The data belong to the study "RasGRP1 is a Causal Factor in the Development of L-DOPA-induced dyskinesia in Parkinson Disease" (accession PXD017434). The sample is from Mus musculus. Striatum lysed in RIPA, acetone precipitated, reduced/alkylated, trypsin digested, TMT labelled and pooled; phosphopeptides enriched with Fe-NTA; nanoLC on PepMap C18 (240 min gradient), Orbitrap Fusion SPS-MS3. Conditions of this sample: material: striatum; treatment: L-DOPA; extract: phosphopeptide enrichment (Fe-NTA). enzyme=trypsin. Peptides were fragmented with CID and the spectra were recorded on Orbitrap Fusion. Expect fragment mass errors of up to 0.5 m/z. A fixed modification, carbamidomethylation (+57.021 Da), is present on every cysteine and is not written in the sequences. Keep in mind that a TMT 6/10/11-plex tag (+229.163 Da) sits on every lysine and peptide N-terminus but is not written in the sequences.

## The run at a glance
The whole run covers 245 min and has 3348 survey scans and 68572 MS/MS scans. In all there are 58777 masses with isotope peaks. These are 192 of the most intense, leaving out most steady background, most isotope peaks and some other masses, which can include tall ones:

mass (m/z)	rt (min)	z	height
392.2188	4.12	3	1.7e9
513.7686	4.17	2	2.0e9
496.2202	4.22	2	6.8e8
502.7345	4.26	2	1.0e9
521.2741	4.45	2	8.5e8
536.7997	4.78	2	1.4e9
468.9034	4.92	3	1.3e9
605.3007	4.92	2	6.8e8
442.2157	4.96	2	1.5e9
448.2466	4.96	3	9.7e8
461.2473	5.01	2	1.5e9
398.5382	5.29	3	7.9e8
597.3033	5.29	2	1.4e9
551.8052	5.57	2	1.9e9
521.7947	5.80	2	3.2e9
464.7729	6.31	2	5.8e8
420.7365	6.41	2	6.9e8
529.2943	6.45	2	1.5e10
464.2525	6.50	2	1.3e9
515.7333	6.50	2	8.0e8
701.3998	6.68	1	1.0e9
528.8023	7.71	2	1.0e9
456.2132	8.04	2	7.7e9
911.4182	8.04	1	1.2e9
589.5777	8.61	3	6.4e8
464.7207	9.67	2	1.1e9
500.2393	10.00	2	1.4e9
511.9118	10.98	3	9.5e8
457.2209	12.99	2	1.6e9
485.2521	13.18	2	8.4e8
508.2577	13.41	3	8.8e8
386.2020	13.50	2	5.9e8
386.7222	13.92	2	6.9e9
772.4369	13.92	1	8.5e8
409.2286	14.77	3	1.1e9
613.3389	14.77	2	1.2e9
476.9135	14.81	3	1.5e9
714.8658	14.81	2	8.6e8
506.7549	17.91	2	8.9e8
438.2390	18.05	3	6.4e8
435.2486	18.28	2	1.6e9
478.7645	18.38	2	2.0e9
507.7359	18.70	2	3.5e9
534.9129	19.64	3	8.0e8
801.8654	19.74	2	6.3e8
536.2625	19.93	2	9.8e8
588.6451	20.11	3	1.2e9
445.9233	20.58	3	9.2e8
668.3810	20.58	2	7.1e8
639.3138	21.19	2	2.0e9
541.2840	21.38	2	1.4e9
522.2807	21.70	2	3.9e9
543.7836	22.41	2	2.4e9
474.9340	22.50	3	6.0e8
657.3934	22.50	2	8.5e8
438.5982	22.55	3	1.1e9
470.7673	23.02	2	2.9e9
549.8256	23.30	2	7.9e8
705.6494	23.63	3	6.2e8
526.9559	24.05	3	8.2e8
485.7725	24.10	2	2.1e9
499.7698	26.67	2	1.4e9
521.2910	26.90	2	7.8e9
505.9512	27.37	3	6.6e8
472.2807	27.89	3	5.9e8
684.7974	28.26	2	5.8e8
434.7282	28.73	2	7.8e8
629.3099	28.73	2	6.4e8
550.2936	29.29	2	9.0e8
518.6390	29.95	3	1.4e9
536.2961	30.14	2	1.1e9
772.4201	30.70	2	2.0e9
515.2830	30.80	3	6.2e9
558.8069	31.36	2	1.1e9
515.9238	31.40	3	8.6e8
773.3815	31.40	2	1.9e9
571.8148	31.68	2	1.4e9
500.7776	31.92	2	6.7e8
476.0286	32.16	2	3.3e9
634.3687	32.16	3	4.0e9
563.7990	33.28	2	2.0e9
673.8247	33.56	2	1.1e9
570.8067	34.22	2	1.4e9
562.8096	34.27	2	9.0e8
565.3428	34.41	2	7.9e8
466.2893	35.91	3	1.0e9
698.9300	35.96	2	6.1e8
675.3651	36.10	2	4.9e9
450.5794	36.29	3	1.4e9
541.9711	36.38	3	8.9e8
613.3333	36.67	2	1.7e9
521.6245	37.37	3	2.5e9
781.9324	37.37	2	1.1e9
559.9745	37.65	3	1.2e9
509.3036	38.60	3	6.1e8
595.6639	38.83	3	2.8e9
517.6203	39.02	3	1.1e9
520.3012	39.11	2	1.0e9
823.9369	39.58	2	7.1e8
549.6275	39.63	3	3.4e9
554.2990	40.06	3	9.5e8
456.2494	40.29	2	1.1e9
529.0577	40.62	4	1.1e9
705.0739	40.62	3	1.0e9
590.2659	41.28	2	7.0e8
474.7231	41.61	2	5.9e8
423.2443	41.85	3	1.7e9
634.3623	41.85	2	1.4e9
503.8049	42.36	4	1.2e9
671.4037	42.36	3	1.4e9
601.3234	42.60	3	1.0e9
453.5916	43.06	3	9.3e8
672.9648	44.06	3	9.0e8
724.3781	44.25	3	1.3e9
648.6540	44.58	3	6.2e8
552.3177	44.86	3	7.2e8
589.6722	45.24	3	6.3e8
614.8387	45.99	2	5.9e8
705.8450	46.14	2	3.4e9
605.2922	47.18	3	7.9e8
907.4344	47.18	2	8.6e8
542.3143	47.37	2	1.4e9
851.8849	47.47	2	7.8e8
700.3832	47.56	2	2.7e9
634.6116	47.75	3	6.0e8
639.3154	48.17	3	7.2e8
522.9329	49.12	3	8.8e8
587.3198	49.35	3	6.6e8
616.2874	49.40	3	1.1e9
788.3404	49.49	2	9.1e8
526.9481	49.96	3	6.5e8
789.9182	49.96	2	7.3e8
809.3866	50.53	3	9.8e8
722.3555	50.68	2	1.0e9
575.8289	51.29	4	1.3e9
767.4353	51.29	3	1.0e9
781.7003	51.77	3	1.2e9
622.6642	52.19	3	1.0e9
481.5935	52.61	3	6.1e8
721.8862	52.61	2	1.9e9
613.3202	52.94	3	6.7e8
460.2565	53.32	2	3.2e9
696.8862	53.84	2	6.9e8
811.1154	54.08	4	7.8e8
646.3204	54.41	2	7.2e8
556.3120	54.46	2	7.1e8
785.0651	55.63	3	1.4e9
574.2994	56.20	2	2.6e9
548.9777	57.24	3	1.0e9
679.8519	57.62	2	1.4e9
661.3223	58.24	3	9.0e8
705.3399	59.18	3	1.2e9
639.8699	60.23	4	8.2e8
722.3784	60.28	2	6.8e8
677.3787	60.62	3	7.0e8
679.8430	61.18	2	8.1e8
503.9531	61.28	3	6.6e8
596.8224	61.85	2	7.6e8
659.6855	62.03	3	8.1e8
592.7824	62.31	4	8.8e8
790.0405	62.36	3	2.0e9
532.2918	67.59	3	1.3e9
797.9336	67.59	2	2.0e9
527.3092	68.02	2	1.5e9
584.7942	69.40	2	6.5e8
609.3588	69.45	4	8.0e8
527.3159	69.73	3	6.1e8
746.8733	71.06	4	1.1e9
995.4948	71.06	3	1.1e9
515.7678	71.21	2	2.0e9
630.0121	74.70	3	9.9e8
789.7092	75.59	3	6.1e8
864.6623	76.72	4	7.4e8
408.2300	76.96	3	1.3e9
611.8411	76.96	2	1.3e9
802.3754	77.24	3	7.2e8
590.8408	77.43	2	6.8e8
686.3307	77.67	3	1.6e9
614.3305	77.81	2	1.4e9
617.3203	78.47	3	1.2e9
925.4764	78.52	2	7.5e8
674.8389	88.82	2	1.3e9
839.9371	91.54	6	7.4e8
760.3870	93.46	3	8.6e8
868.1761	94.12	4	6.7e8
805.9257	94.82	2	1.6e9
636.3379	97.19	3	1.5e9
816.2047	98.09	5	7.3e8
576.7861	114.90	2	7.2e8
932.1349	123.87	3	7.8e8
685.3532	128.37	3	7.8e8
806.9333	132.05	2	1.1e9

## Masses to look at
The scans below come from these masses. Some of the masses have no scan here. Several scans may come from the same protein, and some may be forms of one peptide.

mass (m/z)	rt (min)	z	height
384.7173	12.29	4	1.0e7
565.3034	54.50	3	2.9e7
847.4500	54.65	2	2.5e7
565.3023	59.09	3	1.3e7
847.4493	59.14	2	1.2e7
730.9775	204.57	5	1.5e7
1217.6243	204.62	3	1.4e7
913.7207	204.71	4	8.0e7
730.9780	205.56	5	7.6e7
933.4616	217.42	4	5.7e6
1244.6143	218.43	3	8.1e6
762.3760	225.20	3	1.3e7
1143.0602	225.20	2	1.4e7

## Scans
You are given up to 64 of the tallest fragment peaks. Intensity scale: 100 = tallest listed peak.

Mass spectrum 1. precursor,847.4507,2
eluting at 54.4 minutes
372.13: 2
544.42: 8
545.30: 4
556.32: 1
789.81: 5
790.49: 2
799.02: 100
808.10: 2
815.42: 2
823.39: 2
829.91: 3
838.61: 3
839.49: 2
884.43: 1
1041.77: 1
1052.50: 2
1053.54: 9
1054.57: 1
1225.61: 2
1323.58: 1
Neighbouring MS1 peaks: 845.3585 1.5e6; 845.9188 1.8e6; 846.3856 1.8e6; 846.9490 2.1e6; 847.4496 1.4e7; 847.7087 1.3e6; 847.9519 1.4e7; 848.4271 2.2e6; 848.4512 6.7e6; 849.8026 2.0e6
Sequences that fit: {"AAPSPASTAS[Phospho]PAK": "55%", "AAPSPAS[Phospho]TASPAK": "15%", "AAPSPAST[Phospho]ASPAK": "10%", "other": "20%"}
Localization is not certain.
Fragment ions, assuming the first:
372.13: b2
544.42: y3
556.32: b4
838.61: prec-H2O^2+
1052.50: b10-H3PO4
1225.61: y10

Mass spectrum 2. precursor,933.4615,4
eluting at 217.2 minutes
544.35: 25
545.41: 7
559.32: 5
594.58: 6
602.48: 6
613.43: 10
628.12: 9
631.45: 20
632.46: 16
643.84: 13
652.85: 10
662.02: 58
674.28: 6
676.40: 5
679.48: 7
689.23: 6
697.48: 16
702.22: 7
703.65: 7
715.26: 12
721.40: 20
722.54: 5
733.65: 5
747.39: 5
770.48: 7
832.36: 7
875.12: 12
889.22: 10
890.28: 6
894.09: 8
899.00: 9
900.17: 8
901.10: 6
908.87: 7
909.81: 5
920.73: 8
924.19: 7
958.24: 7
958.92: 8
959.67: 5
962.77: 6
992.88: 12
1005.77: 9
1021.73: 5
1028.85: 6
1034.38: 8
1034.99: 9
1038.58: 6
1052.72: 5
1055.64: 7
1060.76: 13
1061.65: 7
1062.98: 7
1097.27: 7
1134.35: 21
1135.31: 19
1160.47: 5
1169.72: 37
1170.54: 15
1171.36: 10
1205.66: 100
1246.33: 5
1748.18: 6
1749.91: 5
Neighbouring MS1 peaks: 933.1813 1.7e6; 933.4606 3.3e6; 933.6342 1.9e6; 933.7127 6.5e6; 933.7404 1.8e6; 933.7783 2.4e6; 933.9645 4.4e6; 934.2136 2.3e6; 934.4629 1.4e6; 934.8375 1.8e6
Sequences that fit: {"GAS[Phospho]PVPESSLTADLLSVDAFAAPS[Phospho]PASTASPAK": "50%", "GAS[Phospho]PVPESSLTADLLSVDAFAAPSPAS[Phospho]TASPAK": "10%", "GAS[Phospho]PVPESSLTADLLSVDAFAAPSPAST[Phospho]ASPAK": "10%", "GASPVPESSLTADLLS[Phospho]VDAFAAPS[Phospho]PASTASPAK": "5%", "other": "25%"}
Localization is not certain.
Fragment ions, assuming the first:
544.35: y3
545.41: y3 isotope
613.43: y4-H2O or y10^2+
631.45: y4
662.02: y11^2+
697.48: y12^2+
721.40: b5
722.54: b5 isotope
958.92: b17-H2O^2+ or b17-NH3^2+
992.88: y18^2+
1034.38: b8
1060.76: b19^2+
1134.35: b20^2+
1169.72: b21^2+

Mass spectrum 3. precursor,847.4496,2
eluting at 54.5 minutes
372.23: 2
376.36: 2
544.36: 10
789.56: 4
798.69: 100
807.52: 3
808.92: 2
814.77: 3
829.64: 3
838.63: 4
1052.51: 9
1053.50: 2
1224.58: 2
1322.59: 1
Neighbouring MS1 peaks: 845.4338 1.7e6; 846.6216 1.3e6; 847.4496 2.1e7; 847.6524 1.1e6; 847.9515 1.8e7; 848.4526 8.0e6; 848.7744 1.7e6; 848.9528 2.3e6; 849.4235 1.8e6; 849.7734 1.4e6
Sequences that fit: {"AAPSPASTAS[Phospho]PAK": "40%", "AAPS[Phospho]PASTASPAK": "25%", "AAPSPAS[Phospho]TASPAK": "5%", "other": "30%"}
Localization is not certain.
Fragment ions, assuming the first:
372.23: b2
376.36: y1
544.36: y3
798.69: prec-H3PO4^2+
838.63: prec-H2O^2+
1052.51: b10-H3PO4
1053.50: b10-H3PO4 isotope
1224.58: y11-H3PO4

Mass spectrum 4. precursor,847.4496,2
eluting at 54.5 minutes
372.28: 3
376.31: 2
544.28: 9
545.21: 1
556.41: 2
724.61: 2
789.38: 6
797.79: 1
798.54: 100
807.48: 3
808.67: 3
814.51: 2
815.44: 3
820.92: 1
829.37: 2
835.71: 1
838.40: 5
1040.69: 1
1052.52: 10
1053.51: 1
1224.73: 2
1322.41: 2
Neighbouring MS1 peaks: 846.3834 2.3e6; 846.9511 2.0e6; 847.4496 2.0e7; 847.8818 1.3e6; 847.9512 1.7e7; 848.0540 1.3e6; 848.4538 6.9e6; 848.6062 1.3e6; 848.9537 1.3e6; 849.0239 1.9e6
Sequences that fit: {"AAPSPASTAS[Phospho]PAK": "55%", "AAPSPAS[Phospho]TASPAK": "15%", "AAPSPAST[Phospho]ASPAK": "10%", "other": "20%"}
Localization is not certain.
Fragment ions, assuming the first:
372.28: b2
376.31: y1
544.28: y3
545.21: y3 isotope
556.41: b4
798.54: prec-H3PO4^2+
838.40: prec-H2O^2+
1040.69: y9-H3PO4
1052.52: b10-H3PO4
1053.51: b10-H3PO4 isotope
1224.73: y11-H3PO4

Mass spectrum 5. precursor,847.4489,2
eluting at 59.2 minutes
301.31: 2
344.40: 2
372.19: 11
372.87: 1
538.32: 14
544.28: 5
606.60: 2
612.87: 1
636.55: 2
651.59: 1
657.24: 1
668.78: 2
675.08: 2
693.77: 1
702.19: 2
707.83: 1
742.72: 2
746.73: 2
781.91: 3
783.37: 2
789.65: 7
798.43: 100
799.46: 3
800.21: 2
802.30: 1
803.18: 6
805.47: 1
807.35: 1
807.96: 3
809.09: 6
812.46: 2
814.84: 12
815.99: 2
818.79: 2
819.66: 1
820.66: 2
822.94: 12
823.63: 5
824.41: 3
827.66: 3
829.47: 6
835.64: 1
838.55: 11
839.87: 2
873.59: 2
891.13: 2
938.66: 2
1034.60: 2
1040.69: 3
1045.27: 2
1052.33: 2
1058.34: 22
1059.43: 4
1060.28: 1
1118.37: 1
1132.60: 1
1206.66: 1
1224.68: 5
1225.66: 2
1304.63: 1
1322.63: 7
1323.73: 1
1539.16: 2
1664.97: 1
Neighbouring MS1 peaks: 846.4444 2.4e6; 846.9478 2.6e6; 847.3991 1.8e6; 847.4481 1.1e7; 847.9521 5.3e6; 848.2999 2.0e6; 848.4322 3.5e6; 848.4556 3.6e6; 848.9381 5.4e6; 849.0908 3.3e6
Sequences that fit: {"AAPS[Phospho]PASTASPAK": "98%"}
Fragment ions:
372.19: b2
538.32: b4-H3PO4
544.28: y3
798.43: prec-H3PO4^2+
838.55: prec-H2O^2+
1058.34: y9
1059.43: y9 isotope
1224.68: y11-H3PO4
1225.66: y11-H3PO4 isotope
1322.63: y11
1323.73: y11 isotope

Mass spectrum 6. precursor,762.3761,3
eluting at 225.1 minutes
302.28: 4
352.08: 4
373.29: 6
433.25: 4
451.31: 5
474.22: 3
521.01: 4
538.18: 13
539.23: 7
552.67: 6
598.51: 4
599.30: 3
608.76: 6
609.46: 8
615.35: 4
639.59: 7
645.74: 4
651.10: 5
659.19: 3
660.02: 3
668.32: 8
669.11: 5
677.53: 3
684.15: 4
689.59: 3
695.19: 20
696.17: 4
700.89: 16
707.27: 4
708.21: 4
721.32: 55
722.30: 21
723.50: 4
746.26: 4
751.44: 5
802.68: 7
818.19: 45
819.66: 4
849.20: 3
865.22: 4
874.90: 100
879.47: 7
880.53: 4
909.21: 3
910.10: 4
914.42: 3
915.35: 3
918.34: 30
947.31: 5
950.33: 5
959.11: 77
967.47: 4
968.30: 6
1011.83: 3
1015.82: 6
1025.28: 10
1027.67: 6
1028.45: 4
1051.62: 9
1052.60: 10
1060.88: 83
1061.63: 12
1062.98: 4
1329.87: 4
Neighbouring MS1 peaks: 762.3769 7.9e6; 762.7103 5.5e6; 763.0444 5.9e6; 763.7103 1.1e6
Sequences that fit: {"GAS[Phospho]PVPESSLTADLLSVDAF": "90%"}
Fragment ions:
352.08: y3
433.25: y4-H2O
451.31: y4
538.18: y5
668.32: b11^2+
695.19: b12-H2O^2+ or b12-NH3^2+
721.32: b5
722.30: b5 isotope
818.19: b14^2+
874.90: b15^2+
879.47: y8
880.53: y8 isotope
918.34: b16^2+ or b17-H3PO4^2+
967.47: b17^2+
1025.28: b18^2+
1051.62: b19-H2O^2+ or y10
1060.88: b19^2+

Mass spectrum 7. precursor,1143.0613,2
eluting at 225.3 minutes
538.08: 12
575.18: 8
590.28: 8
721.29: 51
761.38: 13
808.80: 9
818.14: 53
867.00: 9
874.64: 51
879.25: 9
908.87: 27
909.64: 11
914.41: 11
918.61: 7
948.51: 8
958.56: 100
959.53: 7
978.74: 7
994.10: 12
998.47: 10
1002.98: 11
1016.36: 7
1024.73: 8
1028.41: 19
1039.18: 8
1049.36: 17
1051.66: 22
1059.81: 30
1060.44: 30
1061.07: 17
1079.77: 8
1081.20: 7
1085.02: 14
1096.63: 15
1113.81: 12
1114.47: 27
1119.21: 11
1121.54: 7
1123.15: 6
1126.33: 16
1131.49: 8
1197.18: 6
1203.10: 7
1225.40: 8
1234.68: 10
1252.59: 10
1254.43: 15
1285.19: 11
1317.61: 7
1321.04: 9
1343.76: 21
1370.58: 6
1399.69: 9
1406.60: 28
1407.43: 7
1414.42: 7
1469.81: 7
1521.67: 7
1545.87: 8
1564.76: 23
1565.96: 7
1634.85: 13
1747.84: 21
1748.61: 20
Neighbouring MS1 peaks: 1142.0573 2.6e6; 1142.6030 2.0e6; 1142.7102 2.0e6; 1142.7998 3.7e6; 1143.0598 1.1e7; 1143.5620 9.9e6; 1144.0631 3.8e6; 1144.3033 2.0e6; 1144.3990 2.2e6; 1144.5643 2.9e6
The same neutral mass as scan 6, in a different charge state and at about the same time. Shared peaks include that scan's b5, y5 and y8.
Sequences that fit: {"GAS[Phospho]PVPESSLTADLLSVDAF": "90%"}
Fragment ions:
538.08: y5
721.29: b5
818.14: b6
879.25: y8
1016.36: b8-H2O
1051.66: y10
1121.54: b9
1234.68: b10
1317.61: b11-H2O
1406.60: b12
1407.43: b12 isotope
1521.67: b13
1564.76: y15
1634.85: b14
1747.84: b15

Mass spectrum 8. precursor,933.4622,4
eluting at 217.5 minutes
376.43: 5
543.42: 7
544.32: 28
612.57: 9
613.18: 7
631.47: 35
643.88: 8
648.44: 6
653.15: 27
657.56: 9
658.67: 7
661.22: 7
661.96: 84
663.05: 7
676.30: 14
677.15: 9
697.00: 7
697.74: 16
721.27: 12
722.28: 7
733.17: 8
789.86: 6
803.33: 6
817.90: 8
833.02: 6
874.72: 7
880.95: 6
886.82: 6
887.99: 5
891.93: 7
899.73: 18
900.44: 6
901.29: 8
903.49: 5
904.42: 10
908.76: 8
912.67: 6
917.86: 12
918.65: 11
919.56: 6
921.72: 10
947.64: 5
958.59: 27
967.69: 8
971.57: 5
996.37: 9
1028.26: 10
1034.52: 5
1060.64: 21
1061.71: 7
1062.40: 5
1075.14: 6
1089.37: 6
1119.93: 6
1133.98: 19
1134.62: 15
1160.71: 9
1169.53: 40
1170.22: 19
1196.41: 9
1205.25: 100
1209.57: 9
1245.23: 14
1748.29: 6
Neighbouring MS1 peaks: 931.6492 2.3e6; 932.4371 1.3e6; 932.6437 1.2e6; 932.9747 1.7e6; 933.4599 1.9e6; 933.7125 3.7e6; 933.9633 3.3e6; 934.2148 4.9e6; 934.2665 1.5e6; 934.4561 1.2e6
Sequences that fit: {"GAS[Phospho]PVPESSLTADLLSVDAFAAPSPAS[Phospho]TASPAK": "40%", "GAS[Phospho]PVPESSLTADLLSVDAFAAPS[Phospho]PASTASPAK": "30%", "GAS[Phospho]PVPESSLTADLLSVDAFAAPSPAST[Phospho]ASPAK": "5%", "other": "25%"}
Localization is not certain.
Fragment ions, assuming the first:
376.43: y1
544.32: y3
631.47: y4
648.44: y12-H3PO4^2+
661.96: y11^2+
697.74: y12^2+
721.27: b5
722.28: b5 isotope
733.17: y13^2+
803.33: y6
899.73: y16^2+
917.86: b16^2+
947.64: b7
958.59: b17-H2O^2+
967.69: b17^2+
1034.52: b8
1060.64: b19^2+
1133.98: b20^2+
1160.71: b21-H2O^2+
1169.53: b21^2+
1205.25: b22^2+

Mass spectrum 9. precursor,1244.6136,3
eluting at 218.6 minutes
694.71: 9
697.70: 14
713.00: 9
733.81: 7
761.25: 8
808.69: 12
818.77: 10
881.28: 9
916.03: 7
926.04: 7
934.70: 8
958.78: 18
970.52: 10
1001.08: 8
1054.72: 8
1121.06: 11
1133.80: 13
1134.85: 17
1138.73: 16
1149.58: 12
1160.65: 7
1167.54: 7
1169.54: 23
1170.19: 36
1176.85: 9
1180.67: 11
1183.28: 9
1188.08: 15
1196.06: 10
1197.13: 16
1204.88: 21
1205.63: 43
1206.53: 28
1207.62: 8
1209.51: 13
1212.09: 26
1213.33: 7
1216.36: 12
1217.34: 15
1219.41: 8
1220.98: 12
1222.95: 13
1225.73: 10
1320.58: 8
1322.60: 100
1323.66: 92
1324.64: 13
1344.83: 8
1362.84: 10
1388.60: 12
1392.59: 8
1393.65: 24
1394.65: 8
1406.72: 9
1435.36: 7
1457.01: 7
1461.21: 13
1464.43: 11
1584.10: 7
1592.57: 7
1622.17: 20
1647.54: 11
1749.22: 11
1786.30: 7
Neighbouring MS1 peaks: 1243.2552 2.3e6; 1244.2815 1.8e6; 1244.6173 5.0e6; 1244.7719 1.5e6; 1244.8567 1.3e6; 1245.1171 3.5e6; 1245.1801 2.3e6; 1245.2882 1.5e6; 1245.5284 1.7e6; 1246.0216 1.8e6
Sequences that fit: {"GAS[Phospho]PVPESSLTADLLSVDAFAAPSPASTAS[Phospho]PAK picked at isotope +1": "60%", "GASPVPES[Phospho]SLTADLLSVDAFAAPSPASTAS[Phospho]PAK picked at isotope +1": "10%", "GASPVPESS[Phospho]LTADLLSVDAFAAPSPASTAS[Phospho]PAK picked at isotope +1": "5%", "other": "25%"}
Localization is not certain.
Fragment ions, assuming the first:
761.25: b13^2+
970.52: y7
1138.73: y9
1149.58: y22-H3PO4^2+
1160.65: b21-H2O^2+
1169.54: b21^2+
1196.06: b22-H2O^2+
1204.88: b23-H3PO4^2+ or b22^2+
1225.73: y10
1322.60: y11
1323.66: y11 isotope
1388.60: b12-H2O
1392.59: y26^2+
1393.65: y12
1394.65: y12 isotope
1406.72: b12

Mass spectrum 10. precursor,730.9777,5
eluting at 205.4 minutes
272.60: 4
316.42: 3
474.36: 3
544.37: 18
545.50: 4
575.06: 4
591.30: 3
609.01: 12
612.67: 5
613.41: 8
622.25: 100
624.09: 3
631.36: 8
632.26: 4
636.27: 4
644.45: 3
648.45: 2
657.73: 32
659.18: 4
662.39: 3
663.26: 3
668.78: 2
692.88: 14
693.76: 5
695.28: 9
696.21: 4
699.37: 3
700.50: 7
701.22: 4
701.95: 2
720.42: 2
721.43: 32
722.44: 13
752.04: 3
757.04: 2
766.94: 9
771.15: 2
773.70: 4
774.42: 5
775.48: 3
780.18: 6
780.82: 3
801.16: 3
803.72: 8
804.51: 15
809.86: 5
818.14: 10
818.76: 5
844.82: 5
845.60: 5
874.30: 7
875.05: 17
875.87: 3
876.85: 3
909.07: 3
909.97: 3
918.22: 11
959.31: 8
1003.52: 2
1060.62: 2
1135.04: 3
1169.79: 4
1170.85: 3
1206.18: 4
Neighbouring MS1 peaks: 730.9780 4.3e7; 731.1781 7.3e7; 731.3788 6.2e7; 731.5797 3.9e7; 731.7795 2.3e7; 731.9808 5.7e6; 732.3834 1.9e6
Sequences that fit: {"GAS[Phospho]PVPESSLTADLLSVDAFAAPSPASTASPAK": "60%", "GASPVPES[Phospho]SLTADLLSVDAFAAPSPASTASPAK": "10%", "GASPVPESS[Phospho]LTADLLSVDAFAAPSPASTASPAK": "5%", "GASPVPESSLTADLLS[Phospho]VDAFAAPSPASTASPAK": "5%", "other": "20%"}
Localization is not certain.
Fragment ions, assuming the first:
544.37: y3
545.50: y3 isotope
613.41: y4-H2O
622.25: b4
631.36: y4
632.26: y4 isotope
657.73: y12^2+
692.88: y13^2+
720.42: b6-H3PO4
721.43: b5
722.44: b5 isotope
803.72: y6
818.14: b14^2+ or b6
918.22: b16^2+
1060.62: b19^2+

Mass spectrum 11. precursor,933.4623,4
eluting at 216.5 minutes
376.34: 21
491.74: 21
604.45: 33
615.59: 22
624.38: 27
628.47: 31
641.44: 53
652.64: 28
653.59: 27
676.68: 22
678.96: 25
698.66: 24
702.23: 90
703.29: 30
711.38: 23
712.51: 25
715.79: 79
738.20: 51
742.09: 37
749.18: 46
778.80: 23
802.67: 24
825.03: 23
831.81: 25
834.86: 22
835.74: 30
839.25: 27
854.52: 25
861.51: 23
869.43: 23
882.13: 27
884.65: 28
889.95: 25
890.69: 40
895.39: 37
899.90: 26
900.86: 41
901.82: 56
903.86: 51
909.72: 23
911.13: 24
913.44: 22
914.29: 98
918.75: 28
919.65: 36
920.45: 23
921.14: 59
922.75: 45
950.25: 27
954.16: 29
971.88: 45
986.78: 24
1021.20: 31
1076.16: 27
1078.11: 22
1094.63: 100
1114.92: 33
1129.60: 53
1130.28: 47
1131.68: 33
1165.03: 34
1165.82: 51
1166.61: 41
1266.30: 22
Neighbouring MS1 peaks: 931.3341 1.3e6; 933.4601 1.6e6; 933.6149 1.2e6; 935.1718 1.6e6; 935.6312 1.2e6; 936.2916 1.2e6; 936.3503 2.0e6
Sequences that fit: {"GASPVPESSLTADLLSVDAFAAPS[Phospho]PASTAS[Phospho]PAK": "50%", "GASPVPESSLTADLLSVDAFAAPSPAS[Phospho]TAS[Phospho]PAK": "15%", "GASPVPESSLTADLLSVDAFAAPSPAST[Phospho]AS[Phospho]PAK": "5%", "GASPVPESSLTADLLSVDAFAAPS[Phospho]PAS[Phospho]TASPAK": "5%", "other": "25%"}
Localization is not certain.
Fragment ions, assuming the first:
376.34: y1
641.44: b5
711.38: y4
882.13: y15^2+
918.75: b17-H2O^2+
1129.60: b21^2+
1165.03: b22^2+

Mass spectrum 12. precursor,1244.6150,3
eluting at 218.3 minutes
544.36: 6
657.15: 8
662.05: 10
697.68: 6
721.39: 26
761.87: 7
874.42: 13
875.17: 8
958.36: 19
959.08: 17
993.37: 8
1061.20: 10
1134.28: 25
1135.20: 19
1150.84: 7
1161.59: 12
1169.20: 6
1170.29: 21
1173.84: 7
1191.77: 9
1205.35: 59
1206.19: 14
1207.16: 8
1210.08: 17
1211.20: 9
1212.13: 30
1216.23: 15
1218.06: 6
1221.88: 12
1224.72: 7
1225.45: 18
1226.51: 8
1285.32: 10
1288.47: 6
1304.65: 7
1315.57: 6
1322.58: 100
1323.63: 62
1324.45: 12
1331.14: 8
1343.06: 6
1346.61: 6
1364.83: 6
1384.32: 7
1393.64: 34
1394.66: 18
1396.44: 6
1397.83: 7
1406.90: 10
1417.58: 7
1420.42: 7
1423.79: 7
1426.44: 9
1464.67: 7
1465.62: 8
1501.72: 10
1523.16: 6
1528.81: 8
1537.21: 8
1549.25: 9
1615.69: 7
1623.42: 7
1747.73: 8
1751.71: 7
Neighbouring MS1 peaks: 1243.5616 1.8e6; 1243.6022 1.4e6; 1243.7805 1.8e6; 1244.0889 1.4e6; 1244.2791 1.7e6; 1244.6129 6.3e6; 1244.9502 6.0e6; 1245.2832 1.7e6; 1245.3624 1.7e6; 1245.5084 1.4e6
Sequences that fit: {"GAS[Phospho]PVPESSLTADLLSVDAFAAPSPASTAS[Phospho]PAK picked at isotope +1": "60%", "GAS[Phospho]PVPESSLTADLLSVDAFAAPSPAS[Phospho]TASPAK picked at isotope +1": "10%", "GAS[Phospho]PVPESSLTADLLSVDAFAAPSPAST[Phospho]ASPAK picked at isotope +1": "5%", "GAS[Phospho]PVPESSLTADLLSVDAFAAPS[Phospho]PASTASPAK picked at isotope +1": "5%", "other": "20%"}
Localization is not certain.
Fragment ions, assuming the first:
544.36: y3
662.05: y11^2+
721.39: b5
874.42: b15^2+
958.36: b17-H2O^2+
1134.28: b20^2+
1205.35: b22^2+
1224.72: y11-H3PO4
1225.45: y10
1226.51: y10 isotope
1304.65: y11-H2O
1322.58: y11
1323.63: y11 isotope
1393.64: y12
1394.66: y12 isotope
1423.79: b13-H3PO4
1426.44: b28-H3PO4^2+
1464.67: y13
1501.72: b29-H2O^2+
1747.73: b15

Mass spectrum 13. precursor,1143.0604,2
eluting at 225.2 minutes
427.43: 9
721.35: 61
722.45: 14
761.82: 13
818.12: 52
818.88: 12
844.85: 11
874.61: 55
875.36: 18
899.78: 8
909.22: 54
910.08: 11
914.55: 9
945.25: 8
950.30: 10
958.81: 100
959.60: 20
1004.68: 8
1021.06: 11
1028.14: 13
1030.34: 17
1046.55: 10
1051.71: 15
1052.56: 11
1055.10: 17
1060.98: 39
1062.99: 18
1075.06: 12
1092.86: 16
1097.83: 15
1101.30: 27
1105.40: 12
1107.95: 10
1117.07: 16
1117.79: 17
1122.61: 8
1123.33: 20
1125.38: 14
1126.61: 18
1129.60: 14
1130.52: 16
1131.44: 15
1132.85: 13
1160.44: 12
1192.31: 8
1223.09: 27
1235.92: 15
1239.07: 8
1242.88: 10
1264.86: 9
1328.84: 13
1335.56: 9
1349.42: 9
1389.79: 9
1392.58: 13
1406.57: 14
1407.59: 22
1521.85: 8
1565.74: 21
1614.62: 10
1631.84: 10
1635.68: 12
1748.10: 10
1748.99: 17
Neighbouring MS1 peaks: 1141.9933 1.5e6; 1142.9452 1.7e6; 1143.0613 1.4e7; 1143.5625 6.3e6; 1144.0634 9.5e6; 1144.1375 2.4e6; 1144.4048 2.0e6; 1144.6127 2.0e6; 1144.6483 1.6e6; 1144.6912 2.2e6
The same precursor as scan 7 and at about the same time. Shared peaks include that scan's b5, b6, b12, b13 and y10.
Sequences that fit: {"GAS[Phospho]PVPESSLTADLLSVDAF": "70%", "other": "30%"}
Fragment ions:
427.43: b3-H3PO4
721.35: b5
722.45: b5 isotope
818.12: b6
950.30: y9
1051.71: y10
1052.56: y10 isotope
1335.56: b11
1406.57: b12
1521.85: b13

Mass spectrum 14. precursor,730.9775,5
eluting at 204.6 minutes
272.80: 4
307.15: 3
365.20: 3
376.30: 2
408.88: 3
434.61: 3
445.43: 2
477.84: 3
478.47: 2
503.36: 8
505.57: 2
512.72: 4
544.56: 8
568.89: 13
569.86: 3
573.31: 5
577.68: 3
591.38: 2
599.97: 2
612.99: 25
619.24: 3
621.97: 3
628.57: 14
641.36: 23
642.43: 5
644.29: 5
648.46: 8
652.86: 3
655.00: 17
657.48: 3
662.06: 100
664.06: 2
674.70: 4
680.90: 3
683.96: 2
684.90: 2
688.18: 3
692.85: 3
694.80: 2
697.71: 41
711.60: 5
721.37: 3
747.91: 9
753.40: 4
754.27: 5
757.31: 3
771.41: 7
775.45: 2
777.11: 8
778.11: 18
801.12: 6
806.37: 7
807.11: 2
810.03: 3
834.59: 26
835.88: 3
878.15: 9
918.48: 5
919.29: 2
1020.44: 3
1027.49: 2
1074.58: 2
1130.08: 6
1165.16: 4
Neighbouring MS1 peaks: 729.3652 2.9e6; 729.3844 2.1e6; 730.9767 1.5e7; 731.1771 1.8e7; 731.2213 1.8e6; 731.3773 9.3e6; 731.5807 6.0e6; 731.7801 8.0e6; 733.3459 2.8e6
Sequences that fit: {"GASPVPESSLTADLLSVDAFAAPSPASTAS[Phospho]PAK": "85%", "other": "15%"}
Fragment ions:
376.30: y1
445.43: b3
544.56: y3
612.99: y11-H3PO4^2+
628.57: b11^2+
641.36: b5
642.43: b5 isotope
662.06: y11^2+
697.71: y12^2+
711.60: y4
778.11: b14^2+
834.59: b15^2+
878.15: b16^2+

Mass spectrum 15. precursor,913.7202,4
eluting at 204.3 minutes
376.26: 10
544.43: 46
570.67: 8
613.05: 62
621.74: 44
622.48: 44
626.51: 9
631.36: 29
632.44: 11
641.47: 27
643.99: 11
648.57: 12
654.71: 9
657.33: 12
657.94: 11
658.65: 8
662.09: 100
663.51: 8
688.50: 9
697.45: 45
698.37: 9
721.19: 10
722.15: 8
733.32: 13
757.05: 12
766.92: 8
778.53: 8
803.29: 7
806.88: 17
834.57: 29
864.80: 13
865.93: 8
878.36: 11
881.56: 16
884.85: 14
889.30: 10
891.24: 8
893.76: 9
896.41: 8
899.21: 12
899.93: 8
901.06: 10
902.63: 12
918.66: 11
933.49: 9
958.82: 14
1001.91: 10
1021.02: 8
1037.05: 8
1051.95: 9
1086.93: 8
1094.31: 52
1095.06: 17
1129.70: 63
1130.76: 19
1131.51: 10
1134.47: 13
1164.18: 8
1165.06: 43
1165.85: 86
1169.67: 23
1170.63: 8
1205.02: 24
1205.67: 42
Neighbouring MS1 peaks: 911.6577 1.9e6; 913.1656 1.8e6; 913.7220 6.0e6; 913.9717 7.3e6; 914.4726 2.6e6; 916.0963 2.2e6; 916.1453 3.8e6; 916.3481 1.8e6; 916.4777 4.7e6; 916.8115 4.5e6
Sequences that fit: {"GASPVPESSLTADLLSVDAFAAPS[Phospho]PASTASPAK picked at isotope +1": "50%", "GASPVPESSLTADLLSVDAFAAPSPAS[Phospho]TASPAK picked at isotope +1": "20%", "GASPVPESSLTADLLSVDAFAAPSPAST[Phospho]ASPAK picked at isotope +1": "5%", "other": "25%"}
Localization is not certain.
Fragment ions, assuming the first:
376.26: y1
544.43: y3
613.05: y11-H3PO4^2+
631.36: y4
632.44: y4 isotope
641.47: b5
648.57: y12-H3PO4^2+
662.09: y11^2+
697.45: y12^2+
803.29: y6
878.36: b16^2+
889.30: prec-H3PO4^4+
899.93: y16^2+ or y17-H3PO4^2+
918.66: b17-H2O^2+
1094.31: b20^2+
1129.70: b21^2+
1165.06: b22^2+

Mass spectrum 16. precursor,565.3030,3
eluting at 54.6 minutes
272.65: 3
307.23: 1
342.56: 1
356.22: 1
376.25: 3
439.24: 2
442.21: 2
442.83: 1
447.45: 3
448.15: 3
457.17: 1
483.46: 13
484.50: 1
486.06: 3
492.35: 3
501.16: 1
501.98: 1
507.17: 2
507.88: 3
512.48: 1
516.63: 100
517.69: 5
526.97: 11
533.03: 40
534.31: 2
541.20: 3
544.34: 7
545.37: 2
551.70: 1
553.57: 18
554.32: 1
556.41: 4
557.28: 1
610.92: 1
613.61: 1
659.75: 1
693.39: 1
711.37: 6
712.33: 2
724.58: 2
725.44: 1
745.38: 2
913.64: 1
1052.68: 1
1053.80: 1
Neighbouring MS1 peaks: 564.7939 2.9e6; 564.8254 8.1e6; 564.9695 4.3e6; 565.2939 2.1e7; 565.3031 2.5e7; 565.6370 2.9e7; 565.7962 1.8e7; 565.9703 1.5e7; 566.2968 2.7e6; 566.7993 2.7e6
Relative to scan 14, this peptide measures about 1956.96 Da lighter. Shared peaks include that scan's y1, y3 and y4.
Sequences that fit: {"AAPSPASTAS[Phospho]PAK": "99%"}
Fragment ions:
272.65: y3^2+
376.25: y1
442.21: y6^2+
447.45: y2
483.46: b9-H2O^2+
486.06: y7^2+
492.35: b9^2+
526.97: b10-H3PO4^2+
533.03: prec-H3PO4^3+
544.34: y3
545.37: y3 isotope
556.41: b4
557.28: b4 isotope
711.37: y4
712.33: y4 isotope

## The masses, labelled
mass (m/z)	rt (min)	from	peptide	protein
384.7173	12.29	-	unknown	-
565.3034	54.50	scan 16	AAPSPASTAS[Phospho]PAK	Snap91
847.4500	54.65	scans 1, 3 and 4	AAPSPASTAS[Phospho]PAK (site uncertain)	Snap91
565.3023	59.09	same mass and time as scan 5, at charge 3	AAPS[Phospho]PASTASPAK	Snap91
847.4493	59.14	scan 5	AAPS[Phospho]PASTASPAK	Snap91
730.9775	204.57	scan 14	GASPVPESSLTADLLSVDAFAAPSPASTAS[Phospho]PAK	Snap91
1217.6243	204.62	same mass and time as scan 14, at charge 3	GASPVPESSLTADLLSVDAFAAPSPASTAS[Phospho]PAK	Snap91
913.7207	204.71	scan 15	GASPVPESSLTADLLSVDAFAAPS[Phospho]PASTASPAK picked at isotope +1 (uncertain)	Snap91, if the peptide is right
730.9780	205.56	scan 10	GAS[Phospho]PVPESSLTADLLSVDAFAAPSPASTASPAK (site uncertain)	Snap91
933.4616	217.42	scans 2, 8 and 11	GAS[Phospho]PVPESSLTADLLSVDAFAAPS[Phospho]PASTASPAK (uncertain)	Snap91, if the peptide is right
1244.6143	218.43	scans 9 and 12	GAS[Phospho]PVPESSLTADLLSVDAFAAPSPASTAS[Phospho]PAK picked at isotope +1 (uncertain)	Snap91, if the peptide is right
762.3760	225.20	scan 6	GAS[Phospho]PVPESSLTADLLSVDAF	Snap91
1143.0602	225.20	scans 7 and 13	GAS[Phospho]PVPESSLTADLLSVDAF	Snap91

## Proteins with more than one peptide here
- Scans 1, 5, 6, 7, 10, 14 and 16: 3 peptides of Clathrin coat assembly protein AP180 (Snap91, Q61548). These scans cover residues 598-630 of its 901 residues. Scans 2, 3, 4, 8, 9, 11, 12, 13 and 15 may belong here too.